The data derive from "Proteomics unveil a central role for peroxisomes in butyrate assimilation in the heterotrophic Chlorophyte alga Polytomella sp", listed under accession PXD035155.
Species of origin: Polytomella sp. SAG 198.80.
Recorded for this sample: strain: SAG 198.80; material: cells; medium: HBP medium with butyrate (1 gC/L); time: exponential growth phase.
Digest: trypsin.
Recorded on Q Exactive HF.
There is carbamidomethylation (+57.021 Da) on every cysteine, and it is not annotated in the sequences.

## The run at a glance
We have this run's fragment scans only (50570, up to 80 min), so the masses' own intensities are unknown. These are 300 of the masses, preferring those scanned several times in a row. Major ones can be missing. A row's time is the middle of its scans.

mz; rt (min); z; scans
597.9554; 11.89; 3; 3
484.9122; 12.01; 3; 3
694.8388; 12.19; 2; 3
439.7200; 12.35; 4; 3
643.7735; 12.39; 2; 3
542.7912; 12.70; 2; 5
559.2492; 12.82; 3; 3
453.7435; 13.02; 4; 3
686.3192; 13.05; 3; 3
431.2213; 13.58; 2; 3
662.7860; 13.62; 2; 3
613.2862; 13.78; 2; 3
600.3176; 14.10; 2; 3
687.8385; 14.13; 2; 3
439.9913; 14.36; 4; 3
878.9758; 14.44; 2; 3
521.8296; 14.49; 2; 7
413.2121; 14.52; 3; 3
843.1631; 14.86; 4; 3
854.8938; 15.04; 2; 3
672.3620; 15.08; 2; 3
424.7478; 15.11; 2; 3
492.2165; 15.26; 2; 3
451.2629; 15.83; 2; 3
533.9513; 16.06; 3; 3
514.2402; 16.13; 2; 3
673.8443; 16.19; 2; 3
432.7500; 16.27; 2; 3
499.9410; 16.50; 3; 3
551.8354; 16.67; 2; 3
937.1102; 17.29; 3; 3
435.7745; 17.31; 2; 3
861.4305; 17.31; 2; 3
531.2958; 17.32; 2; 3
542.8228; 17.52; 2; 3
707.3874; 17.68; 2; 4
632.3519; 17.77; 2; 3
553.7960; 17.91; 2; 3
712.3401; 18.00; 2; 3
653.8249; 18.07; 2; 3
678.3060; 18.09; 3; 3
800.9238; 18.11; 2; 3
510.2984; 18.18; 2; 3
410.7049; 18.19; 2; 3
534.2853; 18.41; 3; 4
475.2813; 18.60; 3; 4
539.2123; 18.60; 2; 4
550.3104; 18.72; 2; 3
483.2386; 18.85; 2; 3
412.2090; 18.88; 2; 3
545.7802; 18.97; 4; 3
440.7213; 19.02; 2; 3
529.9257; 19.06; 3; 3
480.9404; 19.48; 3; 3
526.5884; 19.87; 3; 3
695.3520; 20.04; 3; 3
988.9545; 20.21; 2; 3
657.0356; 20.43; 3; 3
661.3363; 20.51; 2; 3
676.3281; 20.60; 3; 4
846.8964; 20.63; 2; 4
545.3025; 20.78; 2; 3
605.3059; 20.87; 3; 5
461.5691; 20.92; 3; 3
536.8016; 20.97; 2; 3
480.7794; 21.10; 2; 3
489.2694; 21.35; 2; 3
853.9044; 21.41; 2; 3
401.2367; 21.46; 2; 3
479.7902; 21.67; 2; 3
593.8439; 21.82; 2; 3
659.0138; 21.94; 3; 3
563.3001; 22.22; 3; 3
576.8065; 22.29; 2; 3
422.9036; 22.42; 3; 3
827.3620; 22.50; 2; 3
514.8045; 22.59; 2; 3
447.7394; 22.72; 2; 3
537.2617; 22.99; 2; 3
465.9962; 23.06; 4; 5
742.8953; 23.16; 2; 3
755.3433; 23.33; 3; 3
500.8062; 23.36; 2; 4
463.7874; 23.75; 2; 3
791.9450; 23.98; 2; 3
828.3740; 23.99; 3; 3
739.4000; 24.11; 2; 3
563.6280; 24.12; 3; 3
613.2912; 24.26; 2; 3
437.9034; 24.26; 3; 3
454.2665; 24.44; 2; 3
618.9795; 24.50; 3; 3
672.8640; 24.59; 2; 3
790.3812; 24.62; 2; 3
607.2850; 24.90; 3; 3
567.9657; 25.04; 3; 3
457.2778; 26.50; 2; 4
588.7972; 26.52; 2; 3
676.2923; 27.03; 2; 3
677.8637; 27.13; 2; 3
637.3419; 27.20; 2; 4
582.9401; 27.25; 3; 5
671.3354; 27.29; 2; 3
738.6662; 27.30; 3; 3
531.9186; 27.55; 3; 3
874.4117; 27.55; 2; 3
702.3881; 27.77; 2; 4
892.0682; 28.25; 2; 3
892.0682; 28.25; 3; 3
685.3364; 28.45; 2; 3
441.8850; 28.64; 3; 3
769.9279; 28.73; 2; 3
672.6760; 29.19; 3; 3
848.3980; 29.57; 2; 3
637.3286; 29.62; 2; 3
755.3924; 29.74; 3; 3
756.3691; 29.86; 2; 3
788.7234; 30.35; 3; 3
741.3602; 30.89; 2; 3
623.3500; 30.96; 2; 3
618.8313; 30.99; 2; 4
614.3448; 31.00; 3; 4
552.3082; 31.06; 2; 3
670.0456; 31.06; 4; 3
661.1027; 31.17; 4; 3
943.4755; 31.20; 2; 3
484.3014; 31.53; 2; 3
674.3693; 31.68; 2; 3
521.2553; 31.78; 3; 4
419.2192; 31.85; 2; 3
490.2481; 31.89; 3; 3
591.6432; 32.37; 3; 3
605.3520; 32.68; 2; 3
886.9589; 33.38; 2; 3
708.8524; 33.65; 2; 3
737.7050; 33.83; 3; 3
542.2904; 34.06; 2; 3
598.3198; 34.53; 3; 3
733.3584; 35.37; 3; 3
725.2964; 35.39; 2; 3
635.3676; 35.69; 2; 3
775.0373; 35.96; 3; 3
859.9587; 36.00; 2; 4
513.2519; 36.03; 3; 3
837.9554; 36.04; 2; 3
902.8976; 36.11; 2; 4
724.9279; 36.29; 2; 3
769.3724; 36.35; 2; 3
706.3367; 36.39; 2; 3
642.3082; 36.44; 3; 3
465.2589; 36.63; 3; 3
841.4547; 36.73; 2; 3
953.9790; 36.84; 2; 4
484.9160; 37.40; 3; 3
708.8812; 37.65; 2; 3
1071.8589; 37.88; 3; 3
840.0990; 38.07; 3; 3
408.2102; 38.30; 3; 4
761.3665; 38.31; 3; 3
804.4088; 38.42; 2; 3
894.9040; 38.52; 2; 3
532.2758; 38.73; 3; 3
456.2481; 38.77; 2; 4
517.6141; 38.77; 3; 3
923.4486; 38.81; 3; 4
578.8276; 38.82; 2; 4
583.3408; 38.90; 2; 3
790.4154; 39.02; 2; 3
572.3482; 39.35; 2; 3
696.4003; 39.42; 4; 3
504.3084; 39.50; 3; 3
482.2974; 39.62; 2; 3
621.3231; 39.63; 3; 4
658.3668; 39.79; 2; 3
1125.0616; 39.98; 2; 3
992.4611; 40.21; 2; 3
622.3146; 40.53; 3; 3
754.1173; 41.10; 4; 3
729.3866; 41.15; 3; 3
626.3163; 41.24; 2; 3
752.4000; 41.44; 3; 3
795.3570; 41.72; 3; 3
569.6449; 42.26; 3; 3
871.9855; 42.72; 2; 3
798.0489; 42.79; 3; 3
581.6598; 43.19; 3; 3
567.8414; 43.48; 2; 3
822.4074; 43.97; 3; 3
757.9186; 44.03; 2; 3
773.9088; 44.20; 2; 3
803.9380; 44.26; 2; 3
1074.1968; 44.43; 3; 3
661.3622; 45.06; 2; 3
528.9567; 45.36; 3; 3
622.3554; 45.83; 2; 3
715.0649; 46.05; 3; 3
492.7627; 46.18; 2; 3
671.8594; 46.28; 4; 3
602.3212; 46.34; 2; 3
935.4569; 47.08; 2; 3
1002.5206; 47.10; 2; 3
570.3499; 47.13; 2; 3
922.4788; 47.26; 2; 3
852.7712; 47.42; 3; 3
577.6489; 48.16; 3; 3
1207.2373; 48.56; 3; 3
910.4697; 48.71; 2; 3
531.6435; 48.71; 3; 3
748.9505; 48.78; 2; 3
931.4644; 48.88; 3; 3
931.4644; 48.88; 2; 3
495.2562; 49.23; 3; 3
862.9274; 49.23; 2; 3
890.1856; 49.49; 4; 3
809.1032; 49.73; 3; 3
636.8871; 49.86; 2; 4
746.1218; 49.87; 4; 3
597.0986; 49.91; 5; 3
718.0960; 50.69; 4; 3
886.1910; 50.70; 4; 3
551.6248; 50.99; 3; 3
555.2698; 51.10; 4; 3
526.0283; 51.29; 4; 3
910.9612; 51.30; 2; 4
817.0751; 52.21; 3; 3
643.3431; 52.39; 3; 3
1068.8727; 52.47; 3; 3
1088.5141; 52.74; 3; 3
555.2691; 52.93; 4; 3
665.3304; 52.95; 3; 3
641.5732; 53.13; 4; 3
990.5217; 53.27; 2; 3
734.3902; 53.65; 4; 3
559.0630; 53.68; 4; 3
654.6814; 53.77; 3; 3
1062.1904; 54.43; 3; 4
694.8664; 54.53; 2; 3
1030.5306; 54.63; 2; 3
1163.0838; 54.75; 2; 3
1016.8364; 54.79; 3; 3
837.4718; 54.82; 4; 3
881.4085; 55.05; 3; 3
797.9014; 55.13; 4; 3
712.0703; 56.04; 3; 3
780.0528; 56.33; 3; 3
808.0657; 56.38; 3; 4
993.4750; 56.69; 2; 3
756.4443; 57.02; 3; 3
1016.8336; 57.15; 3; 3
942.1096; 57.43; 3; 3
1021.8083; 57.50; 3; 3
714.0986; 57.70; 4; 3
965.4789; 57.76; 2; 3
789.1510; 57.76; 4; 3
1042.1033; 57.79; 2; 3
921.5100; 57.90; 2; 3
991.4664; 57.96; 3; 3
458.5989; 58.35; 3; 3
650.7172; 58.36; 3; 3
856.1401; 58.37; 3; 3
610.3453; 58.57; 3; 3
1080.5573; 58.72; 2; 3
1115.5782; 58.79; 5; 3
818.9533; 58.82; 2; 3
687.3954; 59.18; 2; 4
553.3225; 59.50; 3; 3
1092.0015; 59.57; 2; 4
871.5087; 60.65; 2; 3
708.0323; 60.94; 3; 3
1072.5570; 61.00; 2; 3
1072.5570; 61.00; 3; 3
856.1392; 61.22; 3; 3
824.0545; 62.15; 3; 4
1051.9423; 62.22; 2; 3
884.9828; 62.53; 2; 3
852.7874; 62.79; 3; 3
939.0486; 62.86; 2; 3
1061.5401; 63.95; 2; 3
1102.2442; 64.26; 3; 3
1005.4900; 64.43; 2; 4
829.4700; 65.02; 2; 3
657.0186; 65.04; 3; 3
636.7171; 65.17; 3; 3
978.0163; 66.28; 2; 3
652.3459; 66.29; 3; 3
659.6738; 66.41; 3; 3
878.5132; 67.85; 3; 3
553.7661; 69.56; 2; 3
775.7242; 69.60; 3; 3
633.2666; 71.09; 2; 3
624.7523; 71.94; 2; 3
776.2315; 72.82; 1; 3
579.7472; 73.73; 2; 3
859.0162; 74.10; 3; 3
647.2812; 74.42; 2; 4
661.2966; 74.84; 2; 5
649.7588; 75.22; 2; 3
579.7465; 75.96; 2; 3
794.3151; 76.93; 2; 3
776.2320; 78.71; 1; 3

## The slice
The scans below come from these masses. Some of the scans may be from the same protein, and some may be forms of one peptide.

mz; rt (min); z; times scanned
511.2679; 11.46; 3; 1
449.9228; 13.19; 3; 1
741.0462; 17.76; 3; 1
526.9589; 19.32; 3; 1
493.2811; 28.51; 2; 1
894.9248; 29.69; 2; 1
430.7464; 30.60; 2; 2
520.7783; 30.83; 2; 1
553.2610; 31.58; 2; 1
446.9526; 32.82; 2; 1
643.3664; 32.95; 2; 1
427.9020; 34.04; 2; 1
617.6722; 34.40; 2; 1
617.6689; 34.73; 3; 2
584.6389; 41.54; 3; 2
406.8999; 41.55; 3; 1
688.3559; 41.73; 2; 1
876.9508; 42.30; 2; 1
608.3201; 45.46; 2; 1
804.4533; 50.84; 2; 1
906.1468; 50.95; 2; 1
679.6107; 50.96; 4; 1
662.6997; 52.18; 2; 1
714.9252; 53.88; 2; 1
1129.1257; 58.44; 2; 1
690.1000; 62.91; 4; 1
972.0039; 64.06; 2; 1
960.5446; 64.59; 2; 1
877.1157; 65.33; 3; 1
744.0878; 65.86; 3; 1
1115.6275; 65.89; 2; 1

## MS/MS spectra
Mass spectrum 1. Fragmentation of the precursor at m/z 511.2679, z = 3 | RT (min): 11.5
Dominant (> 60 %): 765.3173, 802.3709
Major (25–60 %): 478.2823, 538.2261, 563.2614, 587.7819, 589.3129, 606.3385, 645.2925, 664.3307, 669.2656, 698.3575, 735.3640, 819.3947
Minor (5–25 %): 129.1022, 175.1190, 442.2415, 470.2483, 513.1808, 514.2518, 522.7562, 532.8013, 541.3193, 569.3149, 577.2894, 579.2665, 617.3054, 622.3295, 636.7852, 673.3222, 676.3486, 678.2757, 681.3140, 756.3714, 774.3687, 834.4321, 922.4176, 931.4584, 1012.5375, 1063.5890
Sequence: RAGANVEVASVESSR
Posterior probability: 99%
Fragment ions:
  175.1190 y1
  577.2894 y5
  664.3307 y6
  735.3640 y7
  834.4321 y8
  470.2483 b5
  569.3149 b6
  698.3575 b7
  541.3193 a6

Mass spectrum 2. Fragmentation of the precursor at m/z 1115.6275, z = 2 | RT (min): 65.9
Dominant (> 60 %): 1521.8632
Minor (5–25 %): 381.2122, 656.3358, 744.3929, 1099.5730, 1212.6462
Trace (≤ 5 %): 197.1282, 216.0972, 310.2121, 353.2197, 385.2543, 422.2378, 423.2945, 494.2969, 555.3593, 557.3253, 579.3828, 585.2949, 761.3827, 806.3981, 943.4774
Sequence: SQPSPVLPVLLGVTSVAYGAFK
Posterior probability: 90%
Fragment ions:
  422.2378 y4
  585.2949 y5
  656.3358 y6
  943.4774 y9
  1099.5730 y11
  1212.6462 y12
  1521.8632 y15
  216.0972 b2
  197.1282 int PV
  310.2121 int PVL
  381.2122 int PSPV
  423.2945 int LPVL
  494.2969 int PSPVL
  579.3828 int PVLLGV

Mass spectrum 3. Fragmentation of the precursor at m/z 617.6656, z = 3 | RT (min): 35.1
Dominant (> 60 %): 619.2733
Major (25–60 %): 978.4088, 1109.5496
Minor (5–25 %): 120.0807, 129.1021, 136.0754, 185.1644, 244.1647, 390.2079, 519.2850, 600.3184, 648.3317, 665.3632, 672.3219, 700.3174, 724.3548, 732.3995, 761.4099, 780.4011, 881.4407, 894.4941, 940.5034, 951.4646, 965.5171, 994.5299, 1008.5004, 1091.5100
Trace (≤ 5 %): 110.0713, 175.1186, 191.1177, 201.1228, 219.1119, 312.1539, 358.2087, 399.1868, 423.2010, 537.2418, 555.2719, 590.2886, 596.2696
Sequence: VLDTLSIDLTN[Deamidated]GHINPK
Posterior probability: 90%
Fragment ions:
  244.1647 y2
  358.2087 y3
  665.3632 y6
  780.4011 y7
  881.4407 y8
  994.5299 y9
  1109.5496 y10
  555.2719 y10^2
  129.1021 y1-18
  648.3317 y6-17
  185.1644 a2
  110.0713 imm(H)

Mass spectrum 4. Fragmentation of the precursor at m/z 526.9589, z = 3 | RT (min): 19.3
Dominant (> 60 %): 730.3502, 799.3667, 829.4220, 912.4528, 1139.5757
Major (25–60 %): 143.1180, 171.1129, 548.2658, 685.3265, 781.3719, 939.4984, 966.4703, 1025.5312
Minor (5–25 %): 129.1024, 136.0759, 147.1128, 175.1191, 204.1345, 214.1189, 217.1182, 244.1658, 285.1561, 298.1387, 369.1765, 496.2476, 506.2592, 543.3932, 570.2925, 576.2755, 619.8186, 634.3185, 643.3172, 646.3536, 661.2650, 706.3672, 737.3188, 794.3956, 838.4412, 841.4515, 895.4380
Sequence: AVVAVNLINHGGTEGK
Posterior probability: 99%
Fragment ions:
  147.1128 y1
  204.1345 y2
  548.2658 y6
  685.3265 y7
  799.3667 y8
  912.4528 y9
  1025.5312 y10
  1139.5757 y11
  570.2925 y11^2
  619.8186 y12^2
  171.1129 b2
  129.1024 y1-18
  895.4380 y9-17
  143.1180 a2
  214.1189 int VN
  285.1561 int AVN

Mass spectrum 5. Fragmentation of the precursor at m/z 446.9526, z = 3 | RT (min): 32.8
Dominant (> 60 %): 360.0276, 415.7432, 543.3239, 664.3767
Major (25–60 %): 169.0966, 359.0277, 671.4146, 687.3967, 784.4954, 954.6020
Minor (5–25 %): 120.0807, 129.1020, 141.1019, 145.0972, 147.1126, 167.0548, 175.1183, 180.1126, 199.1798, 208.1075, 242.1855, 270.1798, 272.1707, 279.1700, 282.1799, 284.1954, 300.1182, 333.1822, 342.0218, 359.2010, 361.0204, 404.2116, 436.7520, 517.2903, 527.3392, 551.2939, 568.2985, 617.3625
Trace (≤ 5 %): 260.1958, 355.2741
Sequence: TAIVGILKPLASR
Posterior probability: 99%
Fragment ions:
  175.1183 y1
  333.1822 y3
  543.3239 y5
  272.1707 y5^2
  671.4146 y6
  784.4954 y7
  954.6020 y9
  527.3392 y10^2
  145.0972 a2
  270.1798 int IVG
  282.1799 int PLA
  284.1954 int AIV

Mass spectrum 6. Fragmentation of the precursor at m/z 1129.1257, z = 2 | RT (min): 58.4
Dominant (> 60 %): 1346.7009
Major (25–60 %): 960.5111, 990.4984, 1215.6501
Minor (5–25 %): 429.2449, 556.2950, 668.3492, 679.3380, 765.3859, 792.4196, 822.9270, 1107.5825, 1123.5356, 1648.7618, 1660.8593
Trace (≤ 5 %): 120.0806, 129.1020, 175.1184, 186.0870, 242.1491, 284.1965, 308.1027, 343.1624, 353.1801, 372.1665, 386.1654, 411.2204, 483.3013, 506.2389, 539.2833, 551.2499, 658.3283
Sequence: LGLLQAGGSLPAAFPAIEQQFK isolated at M+1
Posterior probability: 90%
Fragment ions:
  679.3380 y5
  792.4196 y6
  960.5111 y8
  1107.5825 y9
  1346.7009 y12
  1660.8593 y16
  284.1965 b3
  129.1020 y1-18
  186.0870 int AGG
  242.1491 int LQ
  386.1654 int EQQ
  411.2204 int PAIE
  429.2449 int FPAI
  539.2833 int PAIEQ
  120.0806 imm(F)

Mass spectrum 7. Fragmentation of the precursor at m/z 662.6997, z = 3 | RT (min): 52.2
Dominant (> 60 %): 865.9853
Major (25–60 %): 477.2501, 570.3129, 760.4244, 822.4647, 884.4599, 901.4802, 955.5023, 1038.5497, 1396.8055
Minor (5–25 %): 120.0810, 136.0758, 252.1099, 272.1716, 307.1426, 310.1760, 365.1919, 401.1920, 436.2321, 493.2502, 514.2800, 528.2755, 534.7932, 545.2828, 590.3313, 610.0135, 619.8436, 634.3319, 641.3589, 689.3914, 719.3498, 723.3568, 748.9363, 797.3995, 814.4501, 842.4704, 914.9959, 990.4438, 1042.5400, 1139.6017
Sequence: ASPSFGRPLEALAVLGICK
Posterior probability: 99%
Fragment ions:
  307.1426 y2
  477.2501 y4
  590.3313 y5
  689.3914 y6
  760.4244 y7
  748.9363 y14^2
  822.4647 y15^2
  865.9853 y16^2
  1042.5400 b10
  545.2828 int PSFGR
  120.0810 imm(F)

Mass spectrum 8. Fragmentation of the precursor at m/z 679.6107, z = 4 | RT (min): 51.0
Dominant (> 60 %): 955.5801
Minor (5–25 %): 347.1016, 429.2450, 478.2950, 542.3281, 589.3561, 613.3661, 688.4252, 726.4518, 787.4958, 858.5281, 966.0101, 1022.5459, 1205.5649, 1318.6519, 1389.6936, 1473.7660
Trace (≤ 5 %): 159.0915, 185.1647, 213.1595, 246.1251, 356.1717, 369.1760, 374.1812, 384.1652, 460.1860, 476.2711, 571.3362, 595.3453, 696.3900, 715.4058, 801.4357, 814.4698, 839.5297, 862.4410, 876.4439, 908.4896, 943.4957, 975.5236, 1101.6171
Sequence: IVADCLIDDVKDKEFDLIALPGGAK
Posterior probability: 99%
Fragment ions:
  429.2450 y5
  542.3281 y6
  613.3661 y7
  726.4518 y8
  839.5297 y9
  1101.6171 y11
  1473.7660 y14
  801.4357 y15^2
  908.4896 y17^2
  966.0101 y18^2
  1022.5459 y19^2
  213.1595 b2
  185.1647 a2
  347.1016 int ADC
  460.1860 int ADCL
Probable second peptide in the scan: AGSWPAVVLDTLK/2 at m/z 678.88, with y4 476.2711, y5 589.3561, y6 688.4252, y8 858.5281, y9 955.5801

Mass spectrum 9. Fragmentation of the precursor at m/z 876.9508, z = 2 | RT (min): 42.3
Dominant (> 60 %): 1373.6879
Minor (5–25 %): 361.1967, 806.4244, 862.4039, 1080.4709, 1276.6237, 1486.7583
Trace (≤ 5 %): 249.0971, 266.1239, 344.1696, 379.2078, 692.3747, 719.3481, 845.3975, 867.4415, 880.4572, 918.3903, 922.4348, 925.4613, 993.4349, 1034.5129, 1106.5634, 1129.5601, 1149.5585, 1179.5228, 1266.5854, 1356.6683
Sequence: HQIPGNALDNWAFLR isolated at M+1
Posterior probability: 90%
Fragment ions:
  692.3747 y5
  806.4244 y6
  1034.5129 y8
  1276.6237 y11
  1373.6879 y12
  1486.7583 y13
  266.1239 b2
  379.2078 b3
  1356.6683 y12-17
  249.0971 b2-17
  361.1967 b3-18
  867.4415 prec-18^2

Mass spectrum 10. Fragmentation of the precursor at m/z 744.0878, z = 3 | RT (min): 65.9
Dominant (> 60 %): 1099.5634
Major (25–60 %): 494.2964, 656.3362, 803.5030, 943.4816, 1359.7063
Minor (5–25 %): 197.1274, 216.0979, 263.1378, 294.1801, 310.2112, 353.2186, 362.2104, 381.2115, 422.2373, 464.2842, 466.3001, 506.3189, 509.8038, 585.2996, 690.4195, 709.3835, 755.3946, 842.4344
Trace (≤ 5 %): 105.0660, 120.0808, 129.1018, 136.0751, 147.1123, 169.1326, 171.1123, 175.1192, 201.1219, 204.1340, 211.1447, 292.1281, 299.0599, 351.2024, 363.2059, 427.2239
The same neutral mass as scan 2, in a different charge state and at about the same time. Shared peaks include that scan's b2, y4, y5, y6, y9 and y11.
Sequence: SQPSPVLPVLLGVTSVAYGAFK
Posterior probability: 99%
Fragment ions:
  147.1123 y1
  294.1801 y2
  422.2373 y4
  585.2996 y5
  656.3362 y6
  842.4344 y8
  943.4816 y9
  1099.5634 y11
  216.0979 b2
  709.3835 b7
  129.1018 y1-18
  169.1326 int PV-28
  171.1123 int LG
  197.1274 int PV
  201.1219 int VT
  211.1447 int LP
  292.1281 int AYG
  310.2112 int PVL
  381.2115 int PSPV
  494.2964 int PSPVL
  120.0808 imm(F)
  136.0751 imm(Y)

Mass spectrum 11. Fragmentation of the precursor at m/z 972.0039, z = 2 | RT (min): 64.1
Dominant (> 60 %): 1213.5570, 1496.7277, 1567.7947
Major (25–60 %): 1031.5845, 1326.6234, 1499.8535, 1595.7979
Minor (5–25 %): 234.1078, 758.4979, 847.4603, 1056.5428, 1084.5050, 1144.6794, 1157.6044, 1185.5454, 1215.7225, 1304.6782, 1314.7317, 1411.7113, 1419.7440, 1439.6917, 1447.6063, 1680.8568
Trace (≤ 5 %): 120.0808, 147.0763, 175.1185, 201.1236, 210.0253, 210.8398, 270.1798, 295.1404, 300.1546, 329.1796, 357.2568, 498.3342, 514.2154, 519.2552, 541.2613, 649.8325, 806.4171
Sequence: EFFLFRDEEILGVLSQ isolated at M+1
Posterior probability: 90%
Fragment ions:
  147.0763 y1
  234.1078 y2
  1084.5050 b8
  1213.5570 b9
  1326.6234 b10
  1496.7277 b12
  1595.7979 b13
  329.1796 y3-18
  519.2552 b4-18
  1185.5454 a9
  201.1236 int LS
  270.1798 int LGV
  295.1404 int FF
  120.0808 imm(F)

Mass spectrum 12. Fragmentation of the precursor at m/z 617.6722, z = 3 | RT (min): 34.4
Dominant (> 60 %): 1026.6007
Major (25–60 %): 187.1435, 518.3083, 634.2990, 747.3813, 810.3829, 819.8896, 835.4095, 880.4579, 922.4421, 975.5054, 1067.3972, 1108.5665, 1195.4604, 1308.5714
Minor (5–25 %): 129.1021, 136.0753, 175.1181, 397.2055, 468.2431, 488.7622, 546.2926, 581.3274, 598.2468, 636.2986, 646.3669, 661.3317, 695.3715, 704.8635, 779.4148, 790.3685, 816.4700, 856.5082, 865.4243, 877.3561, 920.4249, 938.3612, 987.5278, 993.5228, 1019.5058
Sequence: VLDTLSIDLTNGHINPK isolated at M+1
Posterior probability: 60%
Fragment ions:
  779.4148 y7
  880.4579 y8
  1108.5665 y10
  129.1021 y1-18
  488.7622 y9-17^2

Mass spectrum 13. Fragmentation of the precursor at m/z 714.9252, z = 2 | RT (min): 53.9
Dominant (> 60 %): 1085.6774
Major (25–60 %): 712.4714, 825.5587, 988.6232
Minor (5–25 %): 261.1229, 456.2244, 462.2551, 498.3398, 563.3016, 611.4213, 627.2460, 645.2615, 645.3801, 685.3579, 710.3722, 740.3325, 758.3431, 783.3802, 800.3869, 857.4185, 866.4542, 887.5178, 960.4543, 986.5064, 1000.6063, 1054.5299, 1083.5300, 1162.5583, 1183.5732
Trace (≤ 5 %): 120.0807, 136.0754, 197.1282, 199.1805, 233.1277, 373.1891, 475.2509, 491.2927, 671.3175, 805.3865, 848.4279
Sequence: LTEPYITLPLLR
Posterior probability: 99%
Fragment ions:
  498.3398 y4
  611.4213 y5
  712.4714 y6
  825.5587 y7
  988.6232 y8
  1085.6774 y9
  197.1282 b2-18
  233.1277 int PY-28
  261.1229 int PY
  136.0754 imm(Y)

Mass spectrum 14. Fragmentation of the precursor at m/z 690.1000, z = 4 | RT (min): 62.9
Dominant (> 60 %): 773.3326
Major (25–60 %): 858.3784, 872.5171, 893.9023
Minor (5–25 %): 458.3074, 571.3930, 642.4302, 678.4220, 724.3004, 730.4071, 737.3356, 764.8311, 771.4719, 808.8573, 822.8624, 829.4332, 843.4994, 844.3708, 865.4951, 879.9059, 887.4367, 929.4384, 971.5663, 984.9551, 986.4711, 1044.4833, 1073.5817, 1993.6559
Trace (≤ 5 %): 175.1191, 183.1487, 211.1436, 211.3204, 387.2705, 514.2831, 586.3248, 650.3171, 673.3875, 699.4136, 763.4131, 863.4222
Sequence: no reliable match

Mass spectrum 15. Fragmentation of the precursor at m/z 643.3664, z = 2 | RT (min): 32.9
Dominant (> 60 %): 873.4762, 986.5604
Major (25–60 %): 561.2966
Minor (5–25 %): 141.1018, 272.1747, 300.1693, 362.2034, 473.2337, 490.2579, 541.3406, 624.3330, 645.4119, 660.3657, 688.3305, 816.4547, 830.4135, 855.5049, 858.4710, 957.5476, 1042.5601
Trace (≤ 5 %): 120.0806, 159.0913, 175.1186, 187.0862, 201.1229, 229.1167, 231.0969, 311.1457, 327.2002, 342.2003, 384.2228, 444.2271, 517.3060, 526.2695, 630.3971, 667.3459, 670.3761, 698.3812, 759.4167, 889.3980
Sequence: unassigned

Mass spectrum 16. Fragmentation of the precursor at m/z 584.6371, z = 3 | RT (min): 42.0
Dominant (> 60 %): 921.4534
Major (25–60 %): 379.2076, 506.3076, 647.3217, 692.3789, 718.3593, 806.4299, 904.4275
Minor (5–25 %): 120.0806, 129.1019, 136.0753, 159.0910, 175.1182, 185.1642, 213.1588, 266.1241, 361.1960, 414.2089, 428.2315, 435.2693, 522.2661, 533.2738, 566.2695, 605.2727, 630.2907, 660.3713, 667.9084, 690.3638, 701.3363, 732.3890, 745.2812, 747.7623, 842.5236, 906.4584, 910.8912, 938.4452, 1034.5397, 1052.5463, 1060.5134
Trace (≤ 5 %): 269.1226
Sequence: HQIPGNALDNWAFLR
Posterior probability: 99%
Fragment ions:
  175.1182 y1
  435.2693 y3
  506.3076 y4
  692.3789 y5
  806.4299 y6
  921.4534 y7
  1034.5397 y8
  266.1241 b2
  379.2076 b3
  647.3217 b6
  718.3593 b7
  1060.5134 b10
  904.4275 y7-17
  361.1960 b3-18
  630.2907 b6-17
  701.3363 b7-17
  690.3638 a7
  269.1226 int PGN
  120.0806 imm(F)
  159.0910 imm(W)

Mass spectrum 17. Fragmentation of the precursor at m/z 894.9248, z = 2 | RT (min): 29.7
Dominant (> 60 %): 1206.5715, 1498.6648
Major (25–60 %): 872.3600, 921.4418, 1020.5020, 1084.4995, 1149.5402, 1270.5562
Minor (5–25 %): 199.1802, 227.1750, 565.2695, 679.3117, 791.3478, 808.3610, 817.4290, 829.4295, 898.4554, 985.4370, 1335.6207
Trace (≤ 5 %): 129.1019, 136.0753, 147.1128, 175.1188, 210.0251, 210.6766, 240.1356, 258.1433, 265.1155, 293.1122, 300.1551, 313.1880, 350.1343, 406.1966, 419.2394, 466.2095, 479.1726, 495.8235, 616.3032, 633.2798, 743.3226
Sequence: LIYEGEVIENYSGM[Oxidation]R
Posterior probability: 99%
Fragment ions:
  175.1188 y1
  466.2095 y4
  743.3226 y6
  872.3600 y7
  985.4370 y8
  1084.4995 y9
  1270.5562 y11
  227.1750 b2
  565.2695 y5-64
  679.3117 y6-64
  808.3610 y7-64
  921.4418 y8-64
  1206.5715 y11-64
  1335.6207 y12-64
  199.1802 a2
  350.1343 int YEG
  406.1966 int IYE
  136.0753 imm(Y)

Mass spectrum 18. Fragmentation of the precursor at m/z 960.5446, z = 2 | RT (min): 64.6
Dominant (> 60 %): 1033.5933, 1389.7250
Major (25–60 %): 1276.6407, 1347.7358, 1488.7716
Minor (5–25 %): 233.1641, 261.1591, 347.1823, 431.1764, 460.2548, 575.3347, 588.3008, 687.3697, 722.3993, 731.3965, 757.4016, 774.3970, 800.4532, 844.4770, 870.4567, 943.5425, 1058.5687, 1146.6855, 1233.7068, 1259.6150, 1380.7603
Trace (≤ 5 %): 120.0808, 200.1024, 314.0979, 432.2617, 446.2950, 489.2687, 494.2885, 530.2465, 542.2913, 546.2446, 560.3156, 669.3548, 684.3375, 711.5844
Sequence: LFAQINSLPTLFEVISK
Posterior probability: 99%
Fragment ions:
  446.2950 y4
  575.3347 y5
  722.3993 y6
  1033.5933 y9
  1146.6855 y10
  1233.7068 y11
  1347.7358 y12
  261.1591 b2
  460.2548 b4
  687.3697 b6
  757.4016 b7-17
  870.4567 b8-17
  233.1641 a2
  432.2617 a4
  200.1024 int AQ
  489.2687 int LFEV
  588.3008 int PTLFE
  120.0808 imm(F)

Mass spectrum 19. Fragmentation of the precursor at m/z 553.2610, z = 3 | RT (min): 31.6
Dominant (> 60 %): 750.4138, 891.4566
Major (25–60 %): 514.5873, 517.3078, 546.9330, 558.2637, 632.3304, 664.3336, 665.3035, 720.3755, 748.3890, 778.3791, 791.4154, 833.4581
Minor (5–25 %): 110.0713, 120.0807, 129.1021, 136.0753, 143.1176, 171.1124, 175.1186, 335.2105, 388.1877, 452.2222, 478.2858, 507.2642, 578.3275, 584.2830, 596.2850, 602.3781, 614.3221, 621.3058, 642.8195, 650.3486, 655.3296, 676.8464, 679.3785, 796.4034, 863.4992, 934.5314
Sequence: unassigned

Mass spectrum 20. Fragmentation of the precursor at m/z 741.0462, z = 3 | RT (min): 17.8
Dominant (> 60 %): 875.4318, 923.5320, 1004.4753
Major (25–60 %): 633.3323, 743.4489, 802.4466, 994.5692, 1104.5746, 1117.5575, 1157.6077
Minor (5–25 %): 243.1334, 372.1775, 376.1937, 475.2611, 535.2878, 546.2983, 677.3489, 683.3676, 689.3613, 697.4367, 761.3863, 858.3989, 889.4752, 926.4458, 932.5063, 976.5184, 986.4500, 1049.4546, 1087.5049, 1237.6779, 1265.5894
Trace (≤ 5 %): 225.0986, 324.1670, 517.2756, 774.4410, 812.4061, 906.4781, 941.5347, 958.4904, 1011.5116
Sequence: KATAYPGISSQLENQSAVNSR
Posterior probability: 99%
Fragment ions:
  376.1937 y3
  475.2611 y4
  546.2983 y5
  633.3323 y6
  761.3863 y7
  875.4318 y8
  1004.4753 y9
  1117.5575 y10
  535.2878 b5
  689.3613 b7
  802.4466 b8
  889.4752 b9
  976.5184 b10
  1104.5746 b11
  858.3989 y8-17
  517.2756 b5-18
  958.4904 b10-18
Probable second peptide in the scan: LEEIAPEPSLRPK/2 at m/z 739.91, with b2 243.1334, b3 372.1775, y6 697.4367, y8 923.5320, y9 994.5692

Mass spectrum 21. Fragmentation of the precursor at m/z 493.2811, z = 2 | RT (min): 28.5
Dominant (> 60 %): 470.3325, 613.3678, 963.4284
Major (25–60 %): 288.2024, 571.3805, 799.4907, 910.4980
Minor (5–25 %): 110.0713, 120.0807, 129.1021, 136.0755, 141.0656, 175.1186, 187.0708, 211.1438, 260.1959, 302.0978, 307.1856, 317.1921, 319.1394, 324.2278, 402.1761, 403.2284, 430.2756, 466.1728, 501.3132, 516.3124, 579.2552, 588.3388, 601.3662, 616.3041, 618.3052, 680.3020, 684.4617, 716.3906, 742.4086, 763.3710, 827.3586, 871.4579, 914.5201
Sequence: ADDLTPLLK
Posterior probability: 99%
Fragment ions:
  260.1959 y2
  470.3325 y4
  571.3805 y5
  684.4617 y6
  799.4907 y7
  914.5201 y8
  187.0708 b2
  302.0978 b3
  129.1021 y1-18
  324.2278 int PLL

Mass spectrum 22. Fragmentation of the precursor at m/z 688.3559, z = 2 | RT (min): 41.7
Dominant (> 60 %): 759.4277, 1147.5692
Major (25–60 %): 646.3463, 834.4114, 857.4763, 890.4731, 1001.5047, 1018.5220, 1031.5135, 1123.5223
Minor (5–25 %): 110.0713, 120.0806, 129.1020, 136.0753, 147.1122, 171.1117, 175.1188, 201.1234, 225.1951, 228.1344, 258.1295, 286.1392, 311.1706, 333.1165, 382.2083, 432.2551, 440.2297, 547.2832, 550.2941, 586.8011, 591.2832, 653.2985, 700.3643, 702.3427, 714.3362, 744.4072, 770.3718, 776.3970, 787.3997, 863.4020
Sequence: GAVEQMLVDVASR isolated at M+1
Posterior probability: 99%
Fragment ions:
  175.1188 y1
  432.2551 y4
  547.2832 y5
  646.3463 y6
  759.4277 y7
  890.4731 y8
  1018.5220 y9
  1147.5692 y10
  228.1344 b3
  1001.5047 y9-17
  171.1117 int AV
  286.1392 int DVA

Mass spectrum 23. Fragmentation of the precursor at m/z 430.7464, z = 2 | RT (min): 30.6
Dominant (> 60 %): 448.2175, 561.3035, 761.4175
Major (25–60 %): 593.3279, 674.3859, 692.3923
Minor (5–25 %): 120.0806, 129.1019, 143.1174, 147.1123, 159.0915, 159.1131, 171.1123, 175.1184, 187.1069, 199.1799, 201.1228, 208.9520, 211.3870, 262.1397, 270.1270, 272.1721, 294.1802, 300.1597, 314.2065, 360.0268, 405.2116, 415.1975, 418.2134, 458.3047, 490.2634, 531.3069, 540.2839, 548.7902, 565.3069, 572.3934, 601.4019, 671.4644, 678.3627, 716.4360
Sequence: VSLLWDK
Posterior probability: 99%
Fragment ions:
  147.1123 y1
  262.1397 y2
  448.2175 y3
  561.3035 y4
  674.3859 y5
  761.4175 y6
  187.1069 b2
  129.1019 y1-18
  159.1131 a2
  201.1228 int SL
  314.2065 int SLL
  415.1975 int LWD
  159.0915 imm(W)

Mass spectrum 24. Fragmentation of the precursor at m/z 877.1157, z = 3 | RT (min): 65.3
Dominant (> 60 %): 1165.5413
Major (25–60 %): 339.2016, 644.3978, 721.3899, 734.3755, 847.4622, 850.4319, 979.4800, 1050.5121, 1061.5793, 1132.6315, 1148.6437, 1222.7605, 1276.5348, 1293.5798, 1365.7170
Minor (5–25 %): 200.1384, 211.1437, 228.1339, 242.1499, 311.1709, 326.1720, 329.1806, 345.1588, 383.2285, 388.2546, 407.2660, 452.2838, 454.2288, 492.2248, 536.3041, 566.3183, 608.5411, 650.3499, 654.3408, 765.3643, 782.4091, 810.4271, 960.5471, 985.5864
Sequence: NLTDPLQINTLLQDAEEANEFLK
Posterior probability: 99%
Fragment ions:
  407.2660 y3
  536.3041 y4
  650.3499 y5
  721.3899 y6
  850.4319 y7
  979.4800 y8
  1050.5121 y9
  1165.5413 y10
  1293.5798 y11
  228.1339 b2
  329.1806 b3
  654.3408 b6
  782.4091 b7
  311.1709 b3-18
  765.3643 b7-17
  200.1384 a2
  211.1437 int PL
  242.1499 int LQ
  326.1720 int DPL
  339.2016 int PLQ
  454.2288 int DPLQ

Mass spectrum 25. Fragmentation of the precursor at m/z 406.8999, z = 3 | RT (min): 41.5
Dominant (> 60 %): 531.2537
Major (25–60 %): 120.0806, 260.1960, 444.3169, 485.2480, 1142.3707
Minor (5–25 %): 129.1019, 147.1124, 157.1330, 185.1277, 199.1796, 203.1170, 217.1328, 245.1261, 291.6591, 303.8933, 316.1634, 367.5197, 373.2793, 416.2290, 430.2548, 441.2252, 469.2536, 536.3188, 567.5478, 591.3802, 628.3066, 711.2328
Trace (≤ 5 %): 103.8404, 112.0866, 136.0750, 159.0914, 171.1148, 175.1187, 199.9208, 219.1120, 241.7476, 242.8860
Sequence: KTWDPFAIIK
Posterior probability: 99%
Fragment ions:
  147.1124 y1
  260.1960 y2
  373.2793 y3
  444.3169 y4
  591.3802 y5
  416.2290 b3
  531.2537 b4
  628.3066 b5
  129.1019 y1-18
  157.1330 int AI-28
  185.1277 int AI
  217.1328 int PF-28
  219.1120 int FA
  245.1261 int PF
  316.1634 int PFA
  120.0806 imm(F)
  159.0914 imm(W)

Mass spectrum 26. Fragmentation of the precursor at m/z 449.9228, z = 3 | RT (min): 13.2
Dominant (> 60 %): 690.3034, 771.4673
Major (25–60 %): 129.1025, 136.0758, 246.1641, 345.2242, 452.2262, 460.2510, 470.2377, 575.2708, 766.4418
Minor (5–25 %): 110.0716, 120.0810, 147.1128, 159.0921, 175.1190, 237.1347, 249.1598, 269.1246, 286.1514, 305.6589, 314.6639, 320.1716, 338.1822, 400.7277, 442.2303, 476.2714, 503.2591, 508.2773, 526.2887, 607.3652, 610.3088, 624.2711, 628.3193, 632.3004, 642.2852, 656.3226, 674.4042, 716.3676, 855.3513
Sequence: none found

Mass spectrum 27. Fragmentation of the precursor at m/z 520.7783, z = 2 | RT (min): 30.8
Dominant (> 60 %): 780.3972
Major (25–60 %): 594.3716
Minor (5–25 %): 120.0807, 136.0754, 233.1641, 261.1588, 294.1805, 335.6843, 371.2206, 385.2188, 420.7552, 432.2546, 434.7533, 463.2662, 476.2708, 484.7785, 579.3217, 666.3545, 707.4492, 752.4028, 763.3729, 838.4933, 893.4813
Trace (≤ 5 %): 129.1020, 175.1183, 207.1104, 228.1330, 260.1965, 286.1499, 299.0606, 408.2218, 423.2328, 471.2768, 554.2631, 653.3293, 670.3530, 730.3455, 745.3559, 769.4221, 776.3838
Sequence: FLNSFSGLR
Posterior probability: 99%
Fragment ions:
  175.1183 y1
  432.2546 y4
  579.3217 y5
  666.3545 y6
  780.3972 y7
  893.4813 y8
  261.1588 b2
  763.3729 y7-17
  233.1641 a2
  228.1330 int LN
  120.0807 imm(F)

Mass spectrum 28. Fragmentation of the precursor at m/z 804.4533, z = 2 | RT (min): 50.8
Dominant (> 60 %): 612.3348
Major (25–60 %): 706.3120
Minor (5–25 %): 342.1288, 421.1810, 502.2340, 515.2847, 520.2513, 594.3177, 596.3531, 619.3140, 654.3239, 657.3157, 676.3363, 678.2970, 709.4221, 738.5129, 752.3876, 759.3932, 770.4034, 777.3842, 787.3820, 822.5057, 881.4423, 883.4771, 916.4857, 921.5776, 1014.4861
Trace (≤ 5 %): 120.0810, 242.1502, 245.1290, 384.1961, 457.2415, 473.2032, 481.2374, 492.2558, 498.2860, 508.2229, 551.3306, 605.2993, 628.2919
Sequence: ASQVAEALILPPASQL
Posterior probability: 90%
Fragment ions:
  515.2847 y5
  612.3348 y6
  457.2415 b5
  657.3157 b7
  770.4034 b8
  883.4771 b9
  242.1502 y2-18
  594.3177 y6-18
  752.3876 b8-18
  481.2374 int PPASQ

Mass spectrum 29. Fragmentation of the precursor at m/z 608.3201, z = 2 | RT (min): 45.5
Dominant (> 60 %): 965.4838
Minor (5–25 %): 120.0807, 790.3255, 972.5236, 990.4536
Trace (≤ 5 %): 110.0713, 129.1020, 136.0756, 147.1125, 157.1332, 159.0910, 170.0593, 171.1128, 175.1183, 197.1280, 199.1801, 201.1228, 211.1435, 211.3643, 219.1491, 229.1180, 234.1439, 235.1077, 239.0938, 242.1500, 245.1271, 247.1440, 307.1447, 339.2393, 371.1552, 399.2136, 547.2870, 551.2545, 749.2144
Sequence: none found

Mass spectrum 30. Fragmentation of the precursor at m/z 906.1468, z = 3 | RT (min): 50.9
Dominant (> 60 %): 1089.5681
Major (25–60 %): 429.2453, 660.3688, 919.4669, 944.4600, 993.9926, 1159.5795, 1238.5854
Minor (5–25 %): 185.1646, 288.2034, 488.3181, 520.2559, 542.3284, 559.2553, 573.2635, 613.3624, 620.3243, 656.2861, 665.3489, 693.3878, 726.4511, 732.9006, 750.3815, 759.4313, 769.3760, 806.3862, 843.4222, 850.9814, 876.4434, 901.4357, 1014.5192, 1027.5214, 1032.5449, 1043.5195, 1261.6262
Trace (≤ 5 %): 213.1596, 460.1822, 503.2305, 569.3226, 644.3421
Sequence: IVADCLIDDVKDKEFDLIALPGGAK isolated at M+1
Posterior probability: 90%
Fragment ions:
  429.2453 y5
  542.3284 y6
  613.3624 y7
  726.4511 y8
  850.9814 y16^2
  213.1596 b2
  559.2553 b5
  1043.5195 b18-17^2
  185.1646 a2

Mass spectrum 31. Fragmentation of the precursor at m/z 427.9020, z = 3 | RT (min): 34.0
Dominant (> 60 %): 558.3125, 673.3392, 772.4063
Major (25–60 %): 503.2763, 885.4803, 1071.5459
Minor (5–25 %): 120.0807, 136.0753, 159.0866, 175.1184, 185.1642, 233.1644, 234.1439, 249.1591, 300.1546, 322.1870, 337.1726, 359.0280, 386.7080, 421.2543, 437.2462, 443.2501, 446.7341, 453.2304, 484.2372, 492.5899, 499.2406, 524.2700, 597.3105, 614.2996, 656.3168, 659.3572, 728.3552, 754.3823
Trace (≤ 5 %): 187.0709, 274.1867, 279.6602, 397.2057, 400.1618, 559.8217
Sequence: YLLFLEDGRR
Posterior probability: 90%
Fragment ions:
  175.1184 y1
  503.2763 y4
  446.7341 y7^2
  559.8217 y9^2
  614.2996 y5-18
  728.3552 y6-17
  249.1591 a2
  120.0807 imm(F)
  136.0753 imm(Y)

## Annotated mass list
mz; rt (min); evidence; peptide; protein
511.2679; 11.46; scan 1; RAGANVEVASVESSR; DJ-1/PfpI domain-containing protein (A0A7S0YN02)
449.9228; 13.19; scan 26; unlabelled; -
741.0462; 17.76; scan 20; KATAYPGISSQLENQSAVNSR; DJ-1/PfpI domain-containing protein (A0A7S0YN02)
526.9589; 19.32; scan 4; AVVAVNLINHGGTEGK; SAC domain-containing protein (A0A7S0URE1)
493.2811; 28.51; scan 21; ADDLTPLLK; Alfin N-terminal domain-containing protein (A0A7S0YAB0)
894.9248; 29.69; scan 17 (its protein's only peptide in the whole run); LIYEGEVIENYSGM[Oxidation]R; Thioredoxin domain-containing protein (A0A7S0UIS9) (rests on one peptide)
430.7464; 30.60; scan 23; VSLLWDK; SAC domain-containing protein (A0A7S0URE1)
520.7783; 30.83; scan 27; FLNSFSGLR; SAC domain-containing protein (A0A7S0URE1)
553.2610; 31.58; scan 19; unlabelled; -
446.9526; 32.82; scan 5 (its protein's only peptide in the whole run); TAIVGILKPLASR; DNA replication licensing factor MCM3 (A0A7S0YAH2) (rests on one peptide)
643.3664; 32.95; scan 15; unlabelled; -
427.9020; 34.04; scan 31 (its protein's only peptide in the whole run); YLLFLEDGRR; Tubby C-terminal domain-containing protein (A0A7S0Y9C1) (rests on one peptide)
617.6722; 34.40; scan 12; VLDTLSIDLTNGHINPK isolated at M+1 (uncertain); SAC domain-containing protein (A0A7S0URE1), if the peptide is right
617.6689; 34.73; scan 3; VLDTLSIDLTN[Deamidated]GHINPK; SAC domain-containing protein (A0A7S0URE1)
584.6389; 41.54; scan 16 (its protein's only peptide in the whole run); HQIPGNALDNWAFLR; Uncharacterized protein (A0A7S0YCV2) (rests on one peptide)
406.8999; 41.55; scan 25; KTWDPFAIIK; KRR1 small subunit processome component (A0A7S0UKS7)
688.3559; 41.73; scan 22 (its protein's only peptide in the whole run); GAVEQMLVDVASR isolated at M+1; DNA-directed RNA polymerase I subunit rpa49 (A0A7S0URT1) (rests on one peptide)
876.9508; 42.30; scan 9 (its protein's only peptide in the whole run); HQIPGNALDNWAFLR isolated at M+1; Uncharacterized protein (A0A7S0YCV2) (rests on one peptide)
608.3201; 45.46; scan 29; unlabelled; -
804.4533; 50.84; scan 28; ASQVAEALILPPASQL; DJ-1/PfpI domain-containing protein (A0A7S0YN02)
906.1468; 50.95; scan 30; IVADCLIDDVKDKEFDLIALPGGAK isolated at M+1; DJ-1/PfpI domain-containing protein (A0A7S0YN02)
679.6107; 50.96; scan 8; IVADCLIDDVKDKEFDLIALPGGAK; DJ-1/PfpI domain-containing protein (A0A7S0YN02)
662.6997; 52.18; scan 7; ASPSFGRPLEALAVLGICK; SAC domain-containing protein (A0A7S0URE1)
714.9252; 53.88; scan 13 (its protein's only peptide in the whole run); LTEPYITLPLLR; 4-alpha-glucanotransferase (A0A7S0VKA6) (rests on one peptide)
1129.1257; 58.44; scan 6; LGLLQAGGSLPAAFPAIEQQFK isolated at M+1; SAC domain-containing protein (A0A7S0URE1)
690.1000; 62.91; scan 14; unlabelled; -
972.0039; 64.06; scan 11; EFFLFRDEEILGVLSQ isolated at M+1; Protein groES (A0A7S0V5Z7)
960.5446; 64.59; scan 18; LFAQINSLPTLFEVISK; Alfin N-terminal domain-containing protein (A0A7S0YAB0)
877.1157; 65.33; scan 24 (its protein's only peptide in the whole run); NLTDPLQINTLLQDAEEANEFLK; Complex 1 LYR protein domain-containing protein (A0A7S0ULM7) (rests on one peptide)
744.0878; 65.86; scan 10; SQPSPVLPVLLGVTSVAYGAFK; SAC domain-containing protein (A0A7S0URE1)
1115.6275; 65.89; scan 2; SQPSPVLPVLLGVTSVAYGAFK; SAC domain-containing protein (A0A7S0URE1)

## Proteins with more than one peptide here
- Scans 1, 8, 20, 28 and 30: 4 peptides of DJ-1/PfpI domain-containing protein (PPAR00522_LOCUS13917, A0A7S0YN02, Polytomella parva). These scans cover residues 76-90, 100-124, 170-190 and 223-238 of its 238 residues.
- Scans 2, 3, 4, 6, 7, 10, 23 and 27: 7 peptides of SAC domain-containing protein (PPAR00522_LOCUS1288, A0A7S0URE1, Polytomella parva). These scans cover residues 26-42, 44-62, 302-317, 329-337, 355-361, 417-438 and 517-538 of its 666 residues. Scan 12 may belong here too.
- Scans 18 and 21: 2 peptides of Alfin N-terminal domain-containing protein (PPAR00522_LOCUS1895, A0A7S0YAB0, Polytomella parva). These scans cover residues 116-132 and 174-182 of its 237 residues.